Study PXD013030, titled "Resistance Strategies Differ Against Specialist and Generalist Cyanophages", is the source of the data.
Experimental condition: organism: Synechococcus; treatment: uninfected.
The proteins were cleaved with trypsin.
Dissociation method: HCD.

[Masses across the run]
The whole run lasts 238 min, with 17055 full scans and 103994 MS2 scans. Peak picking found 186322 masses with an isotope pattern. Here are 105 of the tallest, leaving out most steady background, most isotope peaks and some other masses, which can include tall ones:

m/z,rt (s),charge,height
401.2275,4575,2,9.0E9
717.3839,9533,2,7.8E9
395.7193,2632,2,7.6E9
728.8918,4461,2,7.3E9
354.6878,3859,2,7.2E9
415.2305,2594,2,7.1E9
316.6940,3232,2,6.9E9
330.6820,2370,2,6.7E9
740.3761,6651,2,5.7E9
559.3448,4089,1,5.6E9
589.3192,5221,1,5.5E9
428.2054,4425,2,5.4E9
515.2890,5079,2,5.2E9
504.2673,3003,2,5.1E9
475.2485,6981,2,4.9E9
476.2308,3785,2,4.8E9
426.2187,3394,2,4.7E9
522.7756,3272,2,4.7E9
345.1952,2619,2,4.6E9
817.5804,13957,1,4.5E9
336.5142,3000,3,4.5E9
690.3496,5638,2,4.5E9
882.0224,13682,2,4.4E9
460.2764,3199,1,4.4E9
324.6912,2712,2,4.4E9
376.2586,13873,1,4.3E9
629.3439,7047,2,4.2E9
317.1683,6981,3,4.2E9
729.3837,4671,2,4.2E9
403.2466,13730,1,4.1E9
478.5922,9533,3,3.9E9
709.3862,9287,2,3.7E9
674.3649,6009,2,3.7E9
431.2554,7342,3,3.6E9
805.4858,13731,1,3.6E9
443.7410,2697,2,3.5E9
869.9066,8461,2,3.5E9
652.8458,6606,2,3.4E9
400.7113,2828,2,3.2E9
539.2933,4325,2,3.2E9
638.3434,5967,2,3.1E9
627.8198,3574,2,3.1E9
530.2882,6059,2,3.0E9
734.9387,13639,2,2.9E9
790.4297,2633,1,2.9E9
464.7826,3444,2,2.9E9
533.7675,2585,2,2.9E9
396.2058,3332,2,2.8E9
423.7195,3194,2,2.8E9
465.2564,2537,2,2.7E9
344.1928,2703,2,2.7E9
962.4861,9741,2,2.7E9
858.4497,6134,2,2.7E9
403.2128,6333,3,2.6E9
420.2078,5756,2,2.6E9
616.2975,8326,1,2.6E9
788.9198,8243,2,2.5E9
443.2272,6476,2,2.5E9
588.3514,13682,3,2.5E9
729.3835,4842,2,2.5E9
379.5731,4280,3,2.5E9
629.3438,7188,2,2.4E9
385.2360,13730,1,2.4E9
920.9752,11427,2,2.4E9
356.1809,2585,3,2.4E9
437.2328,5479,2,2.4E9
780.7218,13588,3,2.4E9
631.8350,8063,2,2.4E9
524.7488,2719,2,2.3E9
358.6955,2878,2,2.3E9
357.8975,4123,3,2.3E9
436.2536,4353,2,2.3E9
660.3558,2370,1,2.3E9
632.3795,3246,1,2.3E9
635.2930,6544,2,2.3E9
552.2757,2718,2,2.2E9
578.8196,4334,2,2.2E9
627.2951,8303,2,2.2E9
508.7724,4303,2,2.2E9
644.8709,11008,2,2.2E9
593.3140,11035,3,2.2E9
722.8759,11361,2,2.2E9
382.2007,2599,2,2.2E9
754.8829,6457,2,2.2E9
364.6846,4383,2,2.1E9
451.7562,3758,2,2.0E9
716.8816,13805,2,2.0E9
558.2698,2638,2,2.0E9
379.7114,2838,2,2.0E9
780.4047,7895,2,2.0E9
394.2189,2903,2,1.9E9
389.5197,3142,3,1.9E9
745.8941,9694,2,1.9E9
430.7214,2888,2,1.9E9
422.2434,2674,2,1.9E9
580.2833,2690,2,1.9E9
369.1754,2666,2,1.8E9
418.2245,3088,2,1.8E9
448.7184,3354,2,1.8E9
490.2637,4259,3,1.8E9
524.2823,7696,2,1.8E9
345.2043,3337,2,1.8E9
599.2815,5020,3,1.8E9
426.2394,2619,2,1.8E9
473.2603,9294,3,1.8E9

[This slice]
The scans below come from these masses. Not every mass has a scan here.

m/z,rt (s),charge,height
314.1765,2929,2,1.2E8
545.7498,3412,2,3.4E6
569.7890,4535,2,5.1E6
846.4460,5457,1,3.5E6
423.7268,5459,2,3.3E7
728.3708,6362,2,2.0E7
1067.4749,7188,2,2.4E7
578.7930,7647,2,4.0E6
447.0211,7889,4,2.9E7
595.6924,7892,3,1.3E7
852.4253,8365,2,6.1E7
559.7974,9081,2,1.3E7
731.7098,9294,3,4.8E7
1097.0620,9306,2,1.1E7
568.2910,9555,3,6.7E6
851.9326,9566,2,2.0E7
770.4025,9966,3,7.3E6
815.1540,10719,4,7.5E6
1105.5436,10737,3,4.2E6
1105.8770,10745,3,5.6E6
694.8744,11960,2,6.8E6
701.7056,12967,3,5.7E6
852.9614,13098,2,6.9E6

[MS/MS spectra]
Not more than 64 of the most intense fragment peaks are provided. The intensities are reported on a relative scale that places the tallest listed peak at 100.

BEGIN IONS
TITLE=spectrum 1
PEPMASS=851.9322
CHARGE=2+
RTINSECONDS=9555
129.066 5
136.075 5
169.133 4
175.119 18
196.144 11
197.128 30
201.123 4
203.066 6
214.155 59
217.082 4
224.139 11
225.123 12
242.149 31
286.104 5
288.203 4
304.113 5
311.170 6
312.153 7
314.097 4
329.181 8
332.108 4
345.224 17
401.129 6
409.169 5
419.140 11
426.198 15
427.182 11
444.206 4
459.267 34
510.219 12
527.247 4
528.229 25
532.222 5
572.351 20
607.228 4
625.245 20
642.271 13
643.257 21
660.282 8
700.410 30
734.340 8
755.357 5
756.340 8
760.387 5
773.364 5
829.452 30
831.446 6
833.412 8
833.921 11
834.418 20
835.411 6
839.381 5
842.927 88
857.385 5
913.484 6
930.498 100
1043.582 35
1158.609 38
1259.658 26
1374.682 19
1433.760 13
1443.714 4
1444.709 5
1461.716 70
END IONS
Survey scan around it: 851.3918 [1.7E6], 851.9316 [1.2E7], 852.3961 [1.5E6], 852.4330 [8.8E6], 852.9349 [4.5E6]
Fragment ions:
175.119 → y1
288.203 → y2
345.224 → y3
459.267 → y4
572.351 → y5
700.410 → y6
829.452 → y7
930.498 → y8
1043.582 → y9
1158.609 → y10
1259.658 → y11
1374.682 → y12
1461.716 → y13
242.149 → b2
329.181 → b3
444.206 → b4
660.282 → b6
773.364 → b7
1443.714 → y13-H2O
224.139 → b2-H2O
225.123 → b2-NH3
311.170 → b3-H2O
312.153 → b3-NH3
426.198 → b4-H2O
427.182 → b4-NH3
527.247 → b5-H2O
528.229 → b5-NH3
642.271 → b6-H2O
643.257 → b6-NH3
755.357 → b7-H2O
756.340 → b7-NH3
857.385 → b8-NH3
214.155 → a2
842.927 → prec-H2O++
201.123 → int(LS)
203.066 → int(SD)
217.082 → int(DT)
286.104 → int(SDT-H2O)
304.113 → int(SDT)
314.097 → int(DTD-H2O)
332.108 → int(DTD)
419.140 → int(SDTD)
1444.709 → y13-H2O iso1
Interpretation: QLSDTDITEQINGLR
Confidence in the match: 0.99

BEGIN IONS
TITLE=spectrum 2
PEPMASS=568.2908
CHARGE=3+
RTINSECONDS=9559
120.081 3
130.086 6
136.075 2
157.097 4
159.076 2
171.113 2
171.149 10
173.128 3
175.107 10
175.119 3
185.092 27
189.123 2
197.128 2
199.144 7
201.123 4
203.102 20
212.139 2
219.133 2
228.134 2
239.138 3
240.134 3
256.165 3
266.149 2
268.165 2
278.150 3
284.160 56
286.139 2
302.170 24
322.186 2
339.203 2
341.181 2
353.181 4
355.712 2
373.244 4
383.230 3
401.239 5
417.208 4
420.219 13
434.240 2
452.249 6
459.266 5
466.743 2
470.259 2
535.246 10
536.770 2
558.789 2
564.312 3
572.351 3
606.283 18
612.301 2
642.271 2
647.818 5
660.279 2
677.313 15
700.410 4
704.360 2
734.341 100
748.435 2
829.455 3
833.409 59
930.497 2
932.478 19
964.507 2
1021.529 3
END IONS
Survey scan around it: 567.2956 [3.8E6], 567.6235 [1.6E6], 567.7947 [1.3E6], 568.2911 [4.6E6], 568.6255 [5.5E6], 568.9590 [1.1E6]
Same neutral mass as scan 1, at another charge and at about the same time. The peaks in common include scan 1's b6, y1, y4, y5, y6, y7 and y8.
Fragment ions:
175.119 → y1
459.266 → y4
572.351 → y5
700.410 → y6
829.455 → y7
930.497 → y8
660.279 → b6
642.271 → b6-H2O
Interpretation: QLSDTDITEQINGLR
Confidence in the match: 0.90

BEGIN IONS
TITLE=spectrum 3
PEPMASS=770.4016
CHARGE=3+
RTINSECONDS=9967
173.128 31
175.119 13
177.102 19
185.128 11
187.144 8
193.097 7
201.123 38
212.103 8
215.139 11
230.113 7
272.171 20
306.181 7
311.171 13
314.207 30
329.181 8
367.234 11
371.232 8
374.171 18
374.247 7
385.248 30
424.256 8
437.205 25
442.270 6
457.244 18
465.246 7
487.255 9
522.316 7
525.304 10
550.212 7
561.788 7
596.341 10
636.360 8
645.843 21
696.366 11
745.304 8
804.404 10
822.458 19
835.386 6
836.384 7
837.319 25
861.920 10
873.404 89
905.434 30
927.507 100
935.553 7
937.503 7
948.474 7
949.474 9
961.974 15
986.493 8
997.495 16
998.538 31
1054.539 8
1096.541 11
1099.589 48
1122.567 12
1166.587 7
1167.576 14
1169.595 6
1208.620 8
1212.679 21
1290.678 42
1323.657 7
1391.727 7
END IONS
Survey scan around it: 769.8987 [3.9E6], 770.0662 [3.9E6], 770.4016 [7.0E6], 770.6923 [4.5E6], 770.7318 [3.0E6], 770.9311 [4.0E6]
Fragment ions:
175.119 → y1
522.316 → y4
636.360 → y5
822.458 → y7
1290.678 → y11
645.843 → y11++
1391.727 → y12
696.366 → y12++
804.404 → y14++
861.920 → y15++
905.434 → y16++
997.495 → y18++
201.123 → b2
314.207 → b3
385.248 → b4
961.974 → b18++
367.234 → b4-H2O
1096.541 → b11-H2O
173.128 → a2
Interpretation: SLLALSDSETPEEISVNHPLR via the M+2 peak
Confidence in the match: 0.99

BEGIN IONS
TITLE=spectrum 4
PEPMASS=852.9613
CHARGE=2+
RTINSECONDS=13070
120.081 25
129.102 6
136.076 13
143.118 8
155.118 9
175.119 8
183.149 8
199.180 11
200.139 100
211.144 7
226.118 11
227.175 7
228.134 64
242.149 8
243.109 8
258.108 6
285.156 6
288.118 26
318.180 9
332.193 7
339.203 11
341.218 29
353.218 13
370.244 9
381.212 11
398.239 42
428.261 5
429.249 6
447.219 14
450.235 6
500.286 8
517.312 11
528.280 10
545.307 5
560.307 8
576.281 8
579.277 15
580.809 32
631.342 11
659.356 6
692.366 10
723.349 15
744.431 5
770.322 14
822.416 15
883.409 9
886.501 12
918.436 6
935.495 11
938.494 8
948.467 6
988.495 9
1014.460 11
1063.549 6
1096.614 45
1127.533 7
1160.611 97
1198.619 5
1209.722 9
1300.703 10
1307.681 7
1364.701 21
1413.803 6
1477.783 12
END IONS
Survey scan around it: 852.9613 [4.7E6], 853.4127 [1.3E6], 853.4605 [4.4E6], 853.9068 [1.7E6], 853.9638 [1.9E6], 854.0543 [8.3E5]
Fragment ions:
429.249 → y5
576.281 → y6
723.349 → y7
822.416 → y8
935.495 → y9
1063.549 → y10
1160.611 → y11
580.809 → y11++
1307.681 → y12
1364.701 → y13
1477.783 → y14
228.134 → b2
341.218 → b3
398.239 → b4
545.307 → b5
129.102 → y1-H2O
1096.614 → y11-CH4SO
1300.703 → y13-CH4SO
200.139 → a2
370.244 → a4
517.312 → a5
199.180 → int(IL-CO)
226.118 → int(PQ)
227.175 → int(IL)
242.149 → int(QI)
318.180 → int(LGF)
339.203 → int(PQI)
120.081 → immonium F
Interpretation: (cam)-GILGFPQIVFM(ox)GGPAK
Confidence in the match: 0.70
Other possibilities: none of these 0.30

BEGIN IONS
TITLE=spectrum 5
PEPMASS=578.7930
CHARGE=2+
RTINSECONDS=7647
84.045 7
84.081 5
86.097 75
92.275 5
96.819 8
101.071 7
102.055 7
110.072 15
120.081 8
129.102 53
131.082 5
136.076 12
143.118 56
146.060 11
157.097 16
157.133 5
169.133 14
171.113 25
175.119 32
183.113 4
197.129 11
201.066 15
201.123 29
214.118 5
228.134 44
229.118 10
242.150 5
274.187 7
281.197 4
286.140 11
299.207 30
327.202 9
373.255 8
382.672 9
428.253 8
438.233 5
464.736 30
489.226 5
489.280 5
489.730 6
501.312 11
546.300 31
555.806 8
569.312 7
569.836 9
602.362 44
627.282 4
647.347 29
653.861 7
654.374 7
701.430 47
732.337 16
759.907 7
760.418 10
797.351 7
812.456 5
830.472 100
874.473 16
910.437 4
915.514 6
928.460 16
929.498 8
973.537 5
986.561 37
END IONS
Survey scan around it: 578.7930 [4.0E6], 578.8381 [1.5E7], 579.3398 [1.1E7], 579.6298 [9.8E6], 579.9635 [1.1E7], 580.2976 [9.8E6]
Fragment ions:
175.119 → y1
732.337 → y5
928.460 → y7
464.736 → y7++
229.118 → b2
201.123 → a2
84.045 → immonium Q-NH3
86.097 → immonium L/I
101.071 → immonium Q
Interpretation: DLPVQQWDR
Confidence in the match: 0.85
Other possibilities: none of these 0.15
Probably co-isolated: GLGVEVTQVVR, charge 2, m/z 578.84; its peaks: b2 171.113, b3 228.134, y2 274.187, b4 327.202, y3 373.255, y4 501.312, y5 602.362, y6 701.430, y7 830.472, y9 986.561

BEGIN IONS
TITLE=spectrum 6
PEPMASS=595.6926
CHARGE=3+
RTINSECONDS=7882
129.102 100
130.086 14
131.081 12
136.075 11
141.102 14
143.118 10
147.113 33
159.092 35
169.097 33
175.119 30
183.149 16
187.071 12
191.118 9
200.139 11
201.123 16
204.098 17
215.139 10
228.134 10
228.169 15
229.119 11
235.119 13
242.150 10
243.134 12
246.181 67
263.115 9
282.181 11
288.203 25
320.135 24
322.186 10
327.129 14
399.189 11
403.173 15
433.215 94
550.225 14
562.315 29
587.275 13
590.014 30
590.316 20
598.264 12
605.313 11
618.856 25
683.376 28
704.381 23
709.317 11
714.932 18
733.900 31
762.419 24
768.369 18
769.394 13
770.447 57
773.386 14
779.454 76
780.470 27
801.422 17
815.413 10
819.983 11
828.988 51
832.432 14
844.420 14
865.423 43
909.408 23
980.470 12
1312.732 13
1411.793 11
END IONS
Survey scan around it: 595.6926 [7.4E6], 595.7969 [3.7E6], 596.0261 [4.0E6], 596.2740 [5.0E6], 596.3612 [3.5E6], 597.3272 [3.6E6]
Fragment ions:
147.113 → y1
246.181 → y2
714.932 → y12++
779.454 → y13++
828.988 → y14++
228.169 → b2
770.447 → b13++
819.983 → b14++
129.102 → y1-H2O
130.086 → y1-NH3
590.014 → prec-NH3+++
Interpretation: KVEAIIRPFKLEDVK
Confidence in the match: 0.90

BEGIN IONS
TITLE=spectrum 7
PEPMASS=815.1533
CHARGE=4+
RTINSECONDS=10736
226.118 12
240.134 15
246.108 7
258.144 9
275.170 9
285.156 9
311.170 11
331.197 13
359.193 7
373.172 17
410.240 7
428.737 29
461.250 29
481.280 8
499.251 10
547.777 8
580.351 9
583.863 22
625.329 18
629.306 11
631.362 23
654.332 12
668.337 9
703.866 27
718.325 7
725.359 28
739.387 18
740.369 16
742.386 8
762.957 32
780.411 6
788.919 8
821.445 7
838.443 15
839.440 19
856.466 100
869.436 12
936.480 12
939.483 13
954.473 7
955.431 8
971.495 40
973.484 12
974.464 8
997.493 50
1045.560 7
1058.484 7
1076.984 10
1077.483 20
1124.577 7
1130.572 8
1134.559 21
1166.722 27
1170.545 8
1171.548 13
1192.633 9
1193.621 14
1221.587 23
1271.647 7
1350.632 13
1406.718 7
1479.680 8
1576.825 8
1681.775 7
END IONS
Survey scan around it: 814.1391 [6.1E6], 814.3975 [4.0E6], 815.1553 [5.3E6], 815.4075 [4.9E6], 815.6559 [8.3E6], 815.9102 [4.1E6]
Fragment ions:
275.170 → y2
461.250 → y3
631.362 → y5
856.466 → y7
428.737 → y7++
971.495 → y8
1134.559 → y9
1221.587 → y10
1350.632 → y11
1479.680 → y12
1681.775 → y14
258.144 → b3
373.172 → b4
869.436 → b9
997.493 → b10
499.251 → b10++
547.777 → b11++
1193.621 → b12
654.332 → b13++
1406.718 → b14
703.866 → b14++
739.387 → b15++
1576.825 → b16
788.919 → b16++
839.440 → b17++
742.386 → y6-NH3
240.134 → b3-H2O
780.411 → b16-NH3++
226.118 → int(QP)
285.156 → int(NVA)
311.170 → int(PVN)
410.240 → int(PVNV)
481.280 → int(PVNVA)
625.329 → int(PAKAEQ)
Interpretation: ASVDPAKAEQPVNVAVTTEESYDPQGLWQK
Confidence in the match: 0.99

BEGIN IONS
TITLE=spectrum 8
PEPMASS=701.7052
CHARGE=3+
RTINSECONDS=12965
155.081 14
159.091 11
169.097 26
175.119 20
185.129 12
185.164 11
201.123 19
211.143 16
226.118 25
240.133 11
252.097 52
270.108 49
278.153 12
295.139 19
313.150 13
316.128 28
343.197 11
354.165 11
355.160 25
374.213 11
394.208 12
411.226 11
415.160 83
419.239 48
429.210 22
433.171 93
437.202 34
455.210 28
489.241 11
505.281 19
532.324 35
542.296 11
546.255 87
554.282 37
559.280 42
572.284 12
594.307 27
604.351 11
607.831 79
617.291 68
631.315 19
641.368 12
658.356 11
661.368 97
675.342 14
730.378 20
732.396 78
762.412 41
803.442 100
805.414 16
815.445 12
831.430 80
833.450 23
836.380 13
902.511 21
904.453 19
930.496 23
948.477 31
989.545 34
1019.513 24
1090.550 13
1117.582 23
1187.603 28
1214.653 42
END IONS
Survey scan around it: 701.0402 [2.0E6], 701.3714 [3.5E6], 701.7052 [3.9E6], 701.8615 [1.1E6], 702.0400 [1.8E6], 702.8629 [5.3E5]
Fragment ions:
175.119 → y1
419.239 → y3
532.324 → y4
661.368 → y5
762.412 → y6
833.450 → y7
948.477 → y8
1019.513 → y9
1090.550 → y10
1187.603 → y11
594.307 → y11++
316.128 → b2
429.210 → b3
542.296 → b4
641.368 → b5
815.445 → y7-H2O
240.133 → int(PAA)
355.160 → int(PAAD)
159.091 → immonium W
Interpretation: WELLVTATPAADATEIPFR via the M+2 peak
Confidence in the match: 0.99

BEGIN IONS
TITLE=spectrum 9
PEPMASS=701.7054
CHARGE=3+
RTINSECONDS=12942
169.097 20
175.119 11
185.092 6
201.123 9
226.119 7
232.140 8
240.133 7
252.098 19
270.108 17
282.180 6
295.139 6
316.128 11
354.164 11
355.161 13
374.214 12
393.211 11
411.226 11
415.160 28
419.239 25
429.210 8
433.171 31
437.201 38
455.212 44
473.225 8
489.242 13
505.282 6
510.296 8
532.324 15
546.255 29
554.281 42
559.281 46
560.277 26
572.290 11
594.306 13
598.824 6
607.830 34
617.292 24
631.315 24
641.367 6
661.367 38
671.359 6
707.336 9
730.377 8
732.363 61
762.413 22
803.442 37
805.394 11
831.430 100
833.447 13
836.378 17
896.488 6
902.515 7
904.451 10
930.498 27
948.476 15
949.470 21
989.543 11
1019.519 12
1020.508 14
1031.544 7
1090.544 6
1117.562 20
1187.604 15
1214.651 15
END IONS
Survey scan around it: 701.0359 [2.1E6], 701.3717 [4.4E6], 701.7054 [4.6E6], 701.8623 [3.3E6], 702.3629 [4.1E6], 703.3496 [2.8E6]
Fragment ions:
175.119 → y1
419.239 → y3
532.324 → y4
661.367 → y5
762.413 → y6
833.447 → y7
948.476 → y8
1019.519 → y9
1090.544 → y10
1187.604 → y11
594.306 → y11++
316.128 → b2
429.210 → b3
641.367 → b5
896.488 → b8-H2O
Interpretation: WELLVTATPAADATEIPFR via the M+2 peak
Confidence in the match: 0.99

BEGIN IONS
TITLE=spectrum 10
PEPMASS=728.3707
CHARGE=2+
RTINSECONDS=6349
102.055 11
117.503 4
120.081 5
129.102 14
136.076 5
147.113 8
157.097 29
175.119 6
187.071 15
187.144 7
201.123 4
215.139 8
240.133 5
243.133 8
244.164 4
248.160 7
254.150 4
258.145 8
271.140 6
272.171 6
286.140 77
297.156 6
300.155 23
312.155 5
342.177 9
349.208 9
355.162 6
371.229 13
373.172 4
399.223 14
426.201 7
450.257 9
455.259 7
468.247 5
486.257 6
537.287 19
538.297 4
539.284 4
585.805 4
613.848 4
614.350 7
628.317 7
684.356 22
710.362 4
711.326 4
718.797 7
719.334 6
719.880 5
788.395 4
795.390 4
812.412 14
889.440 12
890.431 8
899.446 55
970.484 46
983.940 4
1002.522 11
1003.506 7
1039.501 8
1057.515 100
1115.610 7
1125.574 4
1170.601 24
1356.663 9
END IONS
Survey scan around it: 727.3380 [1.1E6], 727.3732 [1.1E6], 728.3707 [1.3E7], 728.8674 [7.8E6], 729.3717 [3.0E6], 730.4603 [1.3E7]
Fragment ions:
147.113 → y1
248.160 → y2
349.208 → y3
450.257 → y4
537.287 → y5
684.356 → y6
812.412 → y7
899.446 → y8
970.484 → y9
1057.515 → y10
1170.601 → y11
585.805 → y11++
1356.663 → y13
157.097 → b2
286.140 → b3
399.223 → b4
486.257 → b5
795.390 → y7-NH3
1039.501 → y10-H2O
468.247 → b5-H2O
539.284 → b6-H2O
129.102 → a2
258.145 → a3
371.229 → a4
187.071 → int(GE)
201.123 → int(LS)
215.139 → int(EL-CO)
243.133 → int(EL)
300.155 → int(GEL)
102.055 → immonium E
120.081 → immonium F
Interpretation: VGELSASQFSTTTK
Confidence in the match: 0.99
Probably co-isolated: AAAGALITNTNSQPK, charge 2, m/z 728.89; its peaks: y2 244.164, b4 271.140, b5 342.177, b6 455.259, y8 889.440, y9 1002.522, y10 1115.610

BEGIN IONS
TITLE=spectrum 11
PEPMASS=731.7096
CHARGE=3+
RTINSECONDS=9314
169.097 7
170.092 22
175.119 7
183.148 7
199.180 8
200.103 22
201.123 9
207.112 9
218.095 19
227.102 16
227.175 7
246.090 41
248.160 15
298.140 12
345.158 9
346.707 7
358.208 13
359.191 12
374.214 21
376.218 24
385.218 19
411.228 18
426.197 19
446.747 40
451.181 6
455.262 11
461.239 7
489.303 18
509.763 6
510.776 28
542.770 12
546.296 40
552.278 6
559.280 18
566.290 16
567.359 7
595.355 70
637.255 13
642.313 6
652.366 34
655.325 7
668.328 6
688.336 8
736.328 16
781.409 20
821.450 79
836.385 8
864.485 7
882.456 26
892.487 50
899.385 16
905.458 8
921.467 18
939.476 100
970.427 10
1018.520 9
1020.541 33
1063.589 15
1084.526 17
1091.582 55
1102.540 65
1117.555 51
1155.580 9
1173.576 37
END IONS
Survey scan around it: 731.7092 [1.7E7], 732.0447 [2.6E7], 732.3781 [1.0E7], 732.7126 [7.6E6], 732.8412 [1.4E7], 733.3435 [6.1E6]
Fragment ions:
248.160 → y2
376.218 → y3
489.303 → y4
652.366 → y5
781.409 → y6
882.456 → y7
939.476 → y8
1102.540 → y9
1173.576 → y10
385.218 → b3
595.355 → b5
346.707 → b6++
821.450 → b7
411.228 → b7++
892.487 → b8
446.747 → b8++
1020.541 → b9
510.776 → b9++
1091.582 → b10
546.296 → b10++
358.208 → y3-H2O
359.191 → y3-NH3
921.467 → y8-H2O
461.239 → y8-H2O++
1084.526 → y9-H2O
542.770 → y9-H2O++
642.313 → y11-H2O++
201.123 → a2
567.359 → a5
1063.589 → a10
200.103 → int(AQ)
227.102 → int(PE)
298.140 → int(PEA)
426.197 → int(PEAQ)
451.181 → int(YGTE)
Interpretation: DLRPLPEAQAYGTEYIQTK
Confidence in the match: 0.99

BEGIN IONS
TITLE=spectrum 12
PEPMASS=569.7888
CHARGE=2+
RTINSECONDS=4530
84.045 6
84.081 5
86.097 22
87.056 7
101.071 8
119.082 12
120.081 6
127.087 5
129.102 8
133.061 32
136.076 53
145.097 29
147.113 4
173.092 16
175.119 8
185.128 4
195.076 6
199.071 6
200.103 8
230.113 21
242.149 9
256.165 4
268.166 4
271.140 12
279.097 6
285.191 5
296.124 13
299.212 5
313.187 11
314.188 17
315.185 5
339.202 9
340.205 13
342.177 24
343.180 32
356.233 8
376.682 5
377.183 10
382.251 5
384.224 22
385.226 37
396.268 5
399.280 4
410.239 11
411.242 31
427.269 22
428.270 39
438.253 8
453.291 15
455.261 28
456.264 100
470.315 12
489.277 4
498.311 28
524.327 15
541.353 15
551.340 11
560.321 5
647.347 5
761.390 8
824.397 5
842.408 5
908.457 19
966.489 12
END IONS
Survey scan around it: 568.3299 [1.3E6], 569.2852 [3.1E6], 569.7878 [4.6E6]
Fragment ions: no ion series assigned
Interpretation: none found

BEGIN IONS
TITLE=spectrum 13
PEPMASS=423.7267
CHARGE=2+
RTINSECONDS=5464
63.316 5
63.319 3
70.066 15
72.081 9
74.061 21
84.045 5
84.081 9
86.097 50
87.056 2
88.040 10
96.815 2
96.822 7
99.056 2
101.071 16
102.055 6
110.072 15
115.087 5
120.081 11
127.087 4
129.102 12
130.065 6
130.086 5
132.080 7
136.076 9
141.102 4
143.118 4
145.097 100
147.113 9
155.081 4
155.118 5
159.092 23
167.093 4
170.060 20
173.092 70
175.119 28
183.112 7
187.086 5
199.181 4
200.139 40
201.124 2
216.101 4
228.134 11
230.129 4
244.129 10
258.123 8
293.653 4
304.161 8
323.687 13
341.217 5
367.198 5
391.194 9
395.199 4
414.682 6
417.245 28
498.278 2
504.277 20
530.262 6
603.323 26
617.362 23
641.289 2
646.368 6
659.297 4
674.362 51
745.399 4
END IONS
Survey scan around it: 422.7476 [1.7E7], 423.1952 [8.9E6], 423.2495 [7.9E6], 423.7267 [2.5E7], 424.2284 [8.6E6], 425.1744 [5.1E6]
Fragment ions:
175.119 → y1
304.161 → y2
417.245 → y3
603.323 → y4
674.362 → y5
745.399 → y6
173.092 → b2
244.129 → b3
293.653 → y4-NH3++
155.081 → b2-H2O
74.061 → a1
145.097 → a2
230.129 → int(AW-CO)
258.123 → int(AW)
84.045 → immonium E-H2O
86.097 → immonium L/I
102.055 → immonium E
159.092 → immonium W
Interpretation: TAAWLER
Confidence in the match: 0.99
Probably co-isolated: NLLLSER, charge 2, m/z 422.75; its peaks: b2 228.134, b3 341.217, y3 391.194, y4 504.277, y5 617.362

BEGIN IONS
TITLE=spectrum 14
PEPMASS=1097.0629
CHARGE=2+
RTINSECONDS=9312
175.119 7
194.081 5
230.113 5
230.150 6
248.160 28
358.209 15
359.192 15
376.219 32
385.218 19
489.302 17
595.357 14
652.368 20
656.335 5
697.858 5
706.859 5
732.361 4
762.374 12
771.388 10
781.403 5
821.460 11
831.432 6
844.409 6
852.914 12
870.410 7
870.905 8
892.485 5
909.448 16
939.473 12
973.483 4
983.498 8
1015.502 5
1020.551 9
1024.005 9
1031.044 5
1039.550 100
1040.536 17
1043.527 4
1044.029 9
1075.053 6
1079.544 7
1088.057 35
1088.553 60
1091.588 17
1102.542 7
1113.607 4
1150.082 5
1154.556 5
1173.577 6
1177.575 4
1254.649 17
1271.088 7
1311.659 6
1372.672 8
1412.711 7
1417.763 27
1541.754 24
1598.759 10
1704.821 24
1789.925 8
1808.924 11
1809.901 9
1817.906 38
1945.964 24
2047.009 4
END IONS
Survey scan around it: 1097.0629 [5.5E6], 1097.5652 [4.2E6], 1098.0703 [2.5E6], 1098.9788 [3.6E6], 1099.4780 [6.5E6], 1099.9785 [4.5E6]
Same neutral mass as scan 11, at another charge and at about the same time. Recurring here: scan 11's y2, y3, y4, y5, y6, y8, y9 and y10.
Fragment ions:
248.160 → y2
376.219 → y3
489.302 → y4
652.368 → y5
781.403 → y6
939.473 → y8
1102.542 → y9
1173.577 → y10
1372.672 → y12
1598.759 → y14
1808.924 → y16
1039.550 → y18++
385.218 → b3
595.357 → b5
821.460 → b7
892.485 → b8
1020.551 → b9
1091.588 → b10
1254.649 → b11
1311.659 → b12
656.335 → b12++
1412.711 → b13
706.859 → b13++
1541.754 → b14
771.388 → b14++
1704.821 → b15
852.914 → b15++
1817.906 → b16
909.448 → b16++
1945.964 → b17
973.483 → b17++
2047.009 → b18
1024.005 → b18++
230.150 → y2-H2O
358.209 → y3-H2O
359.192 → y3-NH3
1031.044 → y18-NH3++
697.858 → b13-H2O++
762.374 → b14-H2O++
844.409 → b15-NH3++
1015.502 → b18-NH3++
1088.057 → prec-H2O++
1088.553 → prec-NH3++
230.113 → int(QT)
Interpretation: DLRPLPEAQAYGTEYIQTK
Confidence in the match: 0.99

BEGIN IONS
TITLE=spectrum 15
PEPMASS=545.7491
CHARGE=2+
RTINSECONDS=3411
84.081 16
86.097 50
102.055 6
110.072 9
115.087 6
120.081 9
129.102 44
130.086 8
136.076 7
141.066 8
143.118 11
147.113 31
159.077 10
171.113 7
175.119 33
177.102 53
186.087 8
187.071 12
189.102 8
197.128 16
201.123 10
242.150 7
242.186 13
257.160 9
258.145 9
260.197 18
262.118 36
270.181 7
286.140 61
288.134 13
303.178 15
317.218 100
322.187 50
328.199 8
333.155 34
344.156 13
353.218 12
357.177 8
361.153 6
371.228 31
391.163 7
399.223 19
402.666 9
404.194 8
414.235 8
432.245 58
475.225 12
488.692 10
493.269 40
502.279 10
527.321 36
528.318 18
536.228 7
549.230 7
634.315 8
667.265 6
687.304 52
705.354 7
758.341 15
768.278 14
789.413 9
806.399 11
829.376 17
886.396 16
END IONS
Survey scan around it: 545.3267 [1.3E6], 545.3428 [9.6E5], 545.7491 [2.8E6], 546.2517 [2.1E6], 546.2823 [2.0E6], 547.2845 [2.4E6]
Fragment ions:
175.119 → y1
303.178 → y3
475.225 → y5
687.304 → y7
344.156 → y7++
758.341 → y8
829.376 → y9
886.396 → y10
262.118 → b2
333.155 → b3
404.194 → b4
177.102 → a1
120.081 → immonium F
Interpretation: (cam)-FGAAPDGDGAR
Confidence in the match: 0.85
Other possibilities: none of these 0.15

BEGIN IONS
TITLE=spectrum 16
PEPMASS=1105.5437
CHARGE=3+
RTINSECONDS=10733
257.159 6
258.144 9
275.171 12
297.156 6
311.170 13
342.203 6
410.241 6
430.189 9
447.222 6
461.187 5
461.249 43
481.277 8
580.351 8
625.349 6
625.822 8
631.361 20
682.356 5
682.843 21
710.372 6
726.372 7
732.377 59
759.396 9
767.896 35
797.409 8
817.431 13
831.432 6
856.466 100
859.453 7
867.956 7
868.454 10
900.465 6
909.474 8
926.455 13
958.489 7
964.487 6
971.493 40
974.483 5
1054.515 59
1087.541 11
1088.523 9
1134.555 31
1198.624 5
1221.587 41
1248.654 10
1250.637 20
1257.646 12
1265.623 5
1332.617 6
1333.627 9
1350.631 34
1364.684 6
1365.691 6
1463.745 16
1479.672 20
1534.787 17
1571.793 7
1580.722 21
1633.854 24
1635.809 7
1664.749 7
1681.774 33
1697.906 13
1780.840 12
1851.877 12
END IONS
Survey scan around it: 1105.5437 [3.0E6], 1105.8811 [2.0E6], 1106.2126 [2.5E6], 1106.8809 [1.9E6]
Fragment ions:
275.171 → y2
461.249 → y3
631.361 → y5
856.466 → y7
971.493 → y8
1134.555 → y9
1221.587 → y10
1350.631 → y11
1479.672 → y12
1580.722 → y13
1681.774 → y14
1780.840 → y15
1851.877 → y16
430.189 → b4
726.372 → b7
797.409 → b8
926.455 → b9
1054.515 → b10
1250.637 → b12
625.822 → b12++
1364.684 → b13
682.843 → b13++
1463.745 → b14
732.377 → b14++
1534.787 → b15
767.896 → b15++
1633.854 → b16
817.431 → b16++
867.956 → b17++
257.159 → y2-H2O
258.144 → y2-NH3
1332.617 → y11-H2O
1664.749 → y14-NH3
297.156 → b3-H2O
909.474 → b18-H2O++
974.483 → b19-NH3++
311.170 → int(PVN)
410.241 → int(PVNV)
461.187 → int(TTEE)
481.277 → int(PVNVA)
868.454 → b17++ iso1
1333.627 → y11-H2O iso1
1365.691 → b13 iso1
Interpretation: (cam)-ASVDPAKAEQPVNVAVTTEESYDPQGLWQK
Confidence in the match: 0.35
Other possibilities: ASVD(cam)PAKAEQPVNVAVTTEESYDPQGLWQK 0.20; ASVDPAK(cam)AEQPVNVAVTTEESYDPQGLWQK 0.05; none of these 0.40
The peaks do not settle the modification site.

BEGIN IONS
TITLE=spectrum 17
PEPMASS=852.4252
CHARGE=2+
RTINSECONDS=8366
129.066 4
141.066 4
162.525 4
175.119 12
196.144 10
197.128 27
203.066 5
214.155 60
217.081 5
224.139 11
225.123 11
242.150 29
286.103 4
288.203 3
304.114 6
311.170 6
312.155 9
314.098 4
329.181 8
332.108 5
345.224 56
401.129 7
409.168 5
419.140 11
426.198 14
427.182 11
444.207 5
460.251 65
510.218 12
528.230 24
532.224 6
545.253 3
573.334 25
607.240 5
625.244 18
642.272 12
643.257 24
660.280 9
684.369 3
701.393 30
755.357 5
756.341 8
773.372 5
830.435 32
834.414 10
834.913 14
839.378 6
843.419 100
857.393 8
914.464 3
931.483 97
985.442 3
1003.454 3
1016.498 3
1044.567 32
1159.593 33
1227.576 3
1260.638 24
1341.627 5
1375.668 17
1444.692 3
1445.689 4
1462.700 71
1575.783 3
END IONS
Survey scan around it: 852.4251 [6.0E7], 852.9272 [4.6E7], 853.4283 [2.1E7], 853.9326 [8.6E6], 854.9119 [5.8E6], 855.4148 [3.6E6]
Relative to scan 2, the neutral mass is about 0.99 Da heavier. Recurring here: scan 2's b6 and y1. Shifted by that mass: that scan's y4 to 460.251, y5 to 573.334, y6 to 701.393, y7 to 830.435, y8 to 931.483.
Fragment ions:
175.119 → y1
288.203 → y2
345.224 → y3
460.251 → y4
573.334 → y5
701.393 → y6
830.435 → y7
931.483 → y8
1044.567 → y9
1159.593 → y10
1260.638 → y11
1375.668 → y12
1462.700 → y13
1575.783 → y14
242.150 → b2
329.181 → b3
444.207 → b4
545.253 → b5
660.280 → b6
773.372 → b7
1003.454 → b9
684.369 → y6-NH3
914.464 → y8-NH3
1444.692 → y13-H2O
224.139 → b2-H2O
225.123 → b2-NH3
311.170 → b3-H2O
312.155 → b3-NH3
426.198 → b4-H2O
427.182 → b4-NH3
528.230 → b5-NH3
642.272 → b6-H2O
643.257 → b6-NH3
755.357 → b7-H2O
756.341 → b7-NH3
857.393 → b8-NH3
985.442 → b9-H2O
1227.576 → b11-NH3
1341.627 → b12-H2O
214.155 → a2
843.419 → prec-H2O++
203.066 → int(SD)
217.081 → int(DT)
286.103 → int(SDT-H2O)
304.114 → int(SDT)
314.098 → int(DTD-H2O)
332.108 → int(DTD)
419.140 → int(SDTD)
1445.689 → y13-H2O iso1
Interpretation: QLSDTDITEQIN(deam)GLR
Confidence in the match: 0.99

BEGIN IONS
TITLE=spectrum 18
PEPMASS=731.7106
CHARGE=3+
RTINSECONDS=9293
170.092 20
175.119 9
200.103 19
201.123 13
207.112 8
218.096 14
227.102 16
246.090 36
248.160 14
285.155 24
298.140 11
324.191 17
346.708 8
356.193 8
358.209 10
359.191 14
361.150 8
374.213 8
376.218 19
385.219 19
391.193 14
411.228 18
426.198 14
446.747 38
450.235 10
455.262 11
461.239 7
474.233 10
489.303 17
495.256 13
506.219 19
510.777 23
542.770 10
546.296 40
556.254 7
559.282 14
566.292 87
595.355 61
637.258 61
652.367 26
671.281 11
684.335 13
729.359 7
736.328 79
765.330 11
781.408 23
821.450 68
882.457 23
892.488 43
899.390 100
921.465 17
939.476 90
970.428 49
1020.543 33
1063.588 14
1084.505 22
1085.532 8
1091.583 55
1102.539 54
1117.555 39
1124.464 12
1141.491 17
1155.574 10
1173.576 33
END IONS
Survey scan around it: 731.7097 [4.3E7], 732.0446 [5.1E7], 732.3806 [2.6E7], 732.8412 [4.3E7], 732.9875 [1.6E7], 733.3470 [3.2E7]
The same neutral mass as scan 14, in a different charge state and at about the same time. Recurring here: that scan's y2, y3, y4, y5, y6, y8, y9 and y10.
Fragment ions:
248.160 → y2
376.218 → y3
489.303 → y4
652.367 → y5
781.408 → y6
882.457 → y7
939.476 → y8
1102.539 → y9
1173.576 → y10
385.219 → b3
595.355 → b5
346.708 → b6++
821.450 → b7
411.228 → b7++
892.488 → b8
446.747 → b8++
1020.543 → b9
510.777 → b9++
1091.583 → b10
546.296 → b10++
358.209 → y3-H2O
359.191 → y3-NH3
921.465 → y8-H2O
461.239 → y8-H2O++
542.770 → y9-H2O++
1155.574 → y10-H2O
201.123 → a2
1063.588 → a10
200.103 → int(AQ)
227.102 → int(PE)
298.140 → int(PEA)
426.198 → int(PEAQ)
Interpretation: DLRPLPEAQAYGTEYIQTK
Confidence in the match: 0.99

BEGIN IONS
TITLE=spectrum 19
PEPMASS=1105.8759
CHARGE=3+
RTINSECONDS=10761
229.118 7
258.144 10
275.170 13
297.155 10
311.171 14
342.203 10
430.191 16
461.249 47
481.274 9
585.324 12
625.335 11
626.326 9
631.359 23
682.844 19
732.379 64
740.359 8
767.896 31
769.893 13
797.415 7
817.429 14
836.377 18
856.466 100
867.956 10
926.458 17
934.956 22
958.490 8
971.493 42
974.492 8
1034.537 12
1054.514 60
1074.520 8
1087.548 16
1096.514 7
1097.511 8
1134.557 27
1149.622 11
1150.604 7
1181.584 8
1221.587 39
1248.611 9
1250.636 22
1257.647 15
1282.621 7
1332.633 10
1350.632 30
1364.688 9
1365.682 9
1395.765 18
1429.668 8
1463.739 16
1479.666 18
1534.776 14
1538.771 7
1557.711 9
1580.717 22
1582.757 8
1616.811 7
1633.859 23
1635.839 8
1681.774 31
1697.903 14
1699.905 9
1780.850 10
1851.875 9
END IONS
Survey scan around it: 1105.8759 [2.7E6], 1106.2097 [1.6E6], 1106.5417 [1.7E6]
Compared with scan 7, the neutral mass is about 58.02 Da heavier. Recurring here: scan 7's y5, y7, y8, y9, y10, y11, y12 and y14.
Fragment ions:
275.170 → y2
461.249 → y3
631.359 → y5
856.466 → y7
971.493 → y8
1134.557 → y9
1221.587 → y10
1350.632 → y11
1479.666 → y12
1580.717 → y13
1681.774 → y14
1780.850 → y15
1851.875 → y16
258.144 → b3
1365.682 → b13
1332.633 → y11-H2O
1616.811 → b16-H2O
974.492 → b19-H2O++
311.171 → int(PVN)
481.274 → int(PVNVA)
Interpretation: ASVDPAK(cm)AEQPVNVAVTTEESYDPQGLWQK
Confidence in the match: 0.60
Other possibilities: none of these 0.40

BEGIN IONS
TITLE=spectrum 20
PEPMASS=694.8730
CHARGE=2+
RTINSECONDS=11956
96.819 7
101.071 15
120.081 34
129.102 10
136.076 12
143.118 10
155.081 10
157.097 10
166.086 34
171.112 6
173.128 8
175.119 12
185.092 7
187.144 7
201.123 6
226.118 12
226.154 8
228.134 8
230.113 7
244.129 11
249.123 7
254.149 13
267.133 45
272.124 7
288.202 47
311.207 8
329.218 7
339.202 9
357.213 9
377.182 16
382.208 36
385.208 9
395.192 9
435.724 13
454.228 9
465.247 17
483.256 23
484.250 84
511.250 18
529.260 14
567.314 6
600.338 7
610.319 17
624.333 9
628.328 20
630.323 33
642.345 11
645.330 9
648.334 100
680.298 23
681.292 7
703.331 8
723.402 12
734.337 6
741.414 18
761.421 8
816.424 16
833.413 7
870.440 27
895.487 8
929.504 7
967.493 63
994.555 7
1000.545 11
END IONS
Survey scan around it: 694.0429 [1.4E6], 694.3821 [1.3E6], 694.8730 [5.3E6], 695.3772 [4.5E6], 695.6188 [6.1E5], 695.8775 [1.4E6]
Fragment ions:
166.086 → y1
267.133 → y2
395.192 → y3
648.334 → y6
761.421 → y7
157.097 → b2
244.129 → b3
357.213 → b4
529.260 → b6
628.328 → b7
741.414 → b8
895.487 → b10
994.555 → b11
249.123 → y2-H2O
377.182 → y3-H2O
630.323 → y6-H2O
226.118 → b3-H2O
339.202 → b4-H2O
511.250 → b6-H2O
610.319 → b7-H2O
723.402 → b8-H2O
129.102 → a2
329.218 → a4
600.338 → a7
143.118 → int(IG-CO)
155.081 → int(PG)
171.112 → int(IG)
173.128 → int(SI-CO)
201.123 → int(SI)
228.134 → int(VQ)
230.113 → int(QT)
254.149 → int(PGV)
272.124 → int(GDV)
382.208 → int(PGVQ)
385.208 → int(IGDV)
483.256 → int(PGVQT)
101.071 → immonium Q
120.081 → immonium F
Interpretation: VGSIGDVIPGVQTF
Confidence in the match: 0.99

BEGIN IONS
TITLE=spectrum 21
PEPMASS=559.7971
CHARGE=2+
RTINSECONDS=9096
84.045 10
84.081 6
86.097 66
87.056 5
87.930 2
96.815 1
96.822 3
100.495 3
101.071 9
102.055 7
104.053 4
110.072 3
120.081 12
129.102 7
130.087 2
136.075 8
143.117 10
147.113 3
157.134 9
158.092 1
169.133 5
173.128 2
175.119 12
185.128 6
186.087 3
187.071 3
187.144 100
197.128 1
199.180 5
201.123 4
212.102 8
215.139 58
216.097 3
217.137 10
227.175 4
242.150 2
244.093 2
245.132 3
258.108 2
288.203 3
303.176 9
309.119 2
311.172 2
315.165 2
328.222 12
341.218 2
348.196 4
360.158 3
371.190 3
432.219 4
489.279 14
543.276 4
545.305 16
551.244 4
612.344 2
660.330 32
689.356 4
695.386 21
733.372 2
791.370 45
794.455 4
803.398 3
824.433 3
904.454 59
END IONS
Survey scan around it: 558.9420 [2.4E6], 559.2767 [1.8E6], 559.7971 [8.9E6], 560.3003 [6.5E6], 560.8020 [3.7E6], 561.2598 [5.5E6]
Fragment ions:
175.119 → y1
303.176 → y2
432.219 → y3
545.305 → y4
660.330 → y5
791.370 → y6
904.454 → y7
215.139 → b2
328.222 → b3
158.092 → y1-NH3
197.128 → b2-H2O
187.144 → a2
199.180 → int(LL-CO)
217.137 → int(LM-CO)
227.175 → int(LL)
245.132 → int(LM)
258.108 → int(EQ)
360.158 → int(LMD)
84.045 → immonium E-H2O
86.097 → immonium L/I
101.071 → immonium Q
102.055 → immonium E
104.053 → immonium M
Interpretation: TLLMDLEQR
Confidence in the match: 0.99
Probably co-isolated: LAGELMDAANEAGSAVR, charge 3, m/z 558.94; its peaks: b2 185.128, b3 242.150, b4 371.190, y5 489.279, y7 689.356, y8 803.398

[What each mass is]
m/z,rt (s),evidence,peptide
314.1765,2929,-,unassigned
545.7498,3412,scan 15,(cam)-FGAAPDGDGAR
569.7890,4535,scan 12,unassigned
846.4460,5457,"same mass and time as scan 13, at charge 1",TAAWLER
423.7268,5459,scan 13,TAAWLER
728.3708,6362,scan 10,VGELSASQFSTTTK
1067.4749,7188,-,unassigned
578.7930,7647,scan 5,DLPVQQWDR
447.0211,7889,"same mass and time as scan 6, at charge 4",KVEAIIRPFKLEDVK
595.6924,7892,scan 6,KVEAIIRPFKLEDVK
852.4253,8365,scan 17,QLSDTDITEQIN(deam)GLR
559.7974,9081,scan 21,TLLMDLEQR
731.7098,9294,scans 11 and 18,DLRPLPEAQAYGTEYIQTK
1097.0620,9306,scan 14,DLRPLPEAQAYGTEYIQTK
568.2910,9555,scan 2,QLSDTDITEQINGLR
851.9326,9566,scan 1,QLSDTDITEQINGLR
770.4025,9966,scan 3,SLLALSDSETPEEISVNHPLR via the M+2 peak
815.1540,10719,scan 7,ASVDPAKAEQPVNVAVTTEESYDPQGLWQK
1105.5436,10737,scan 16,(cam)-ASVDPAKAEQPVNVAVTTEESYDPQGLWQK (only a guess)
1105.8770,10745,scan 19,ASVDPAK(cm)AEQPVNVAVTTEESYDPQGLWQK (uncertain)
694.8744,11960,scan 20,VGSIGDVIPGVQTF
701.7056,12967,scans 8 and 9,WELLVTATPAADATEIPFR via the M+2 peak
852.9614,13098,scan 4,(cam)-GILGFPQIVFM(ox)GGPAK (uncertain)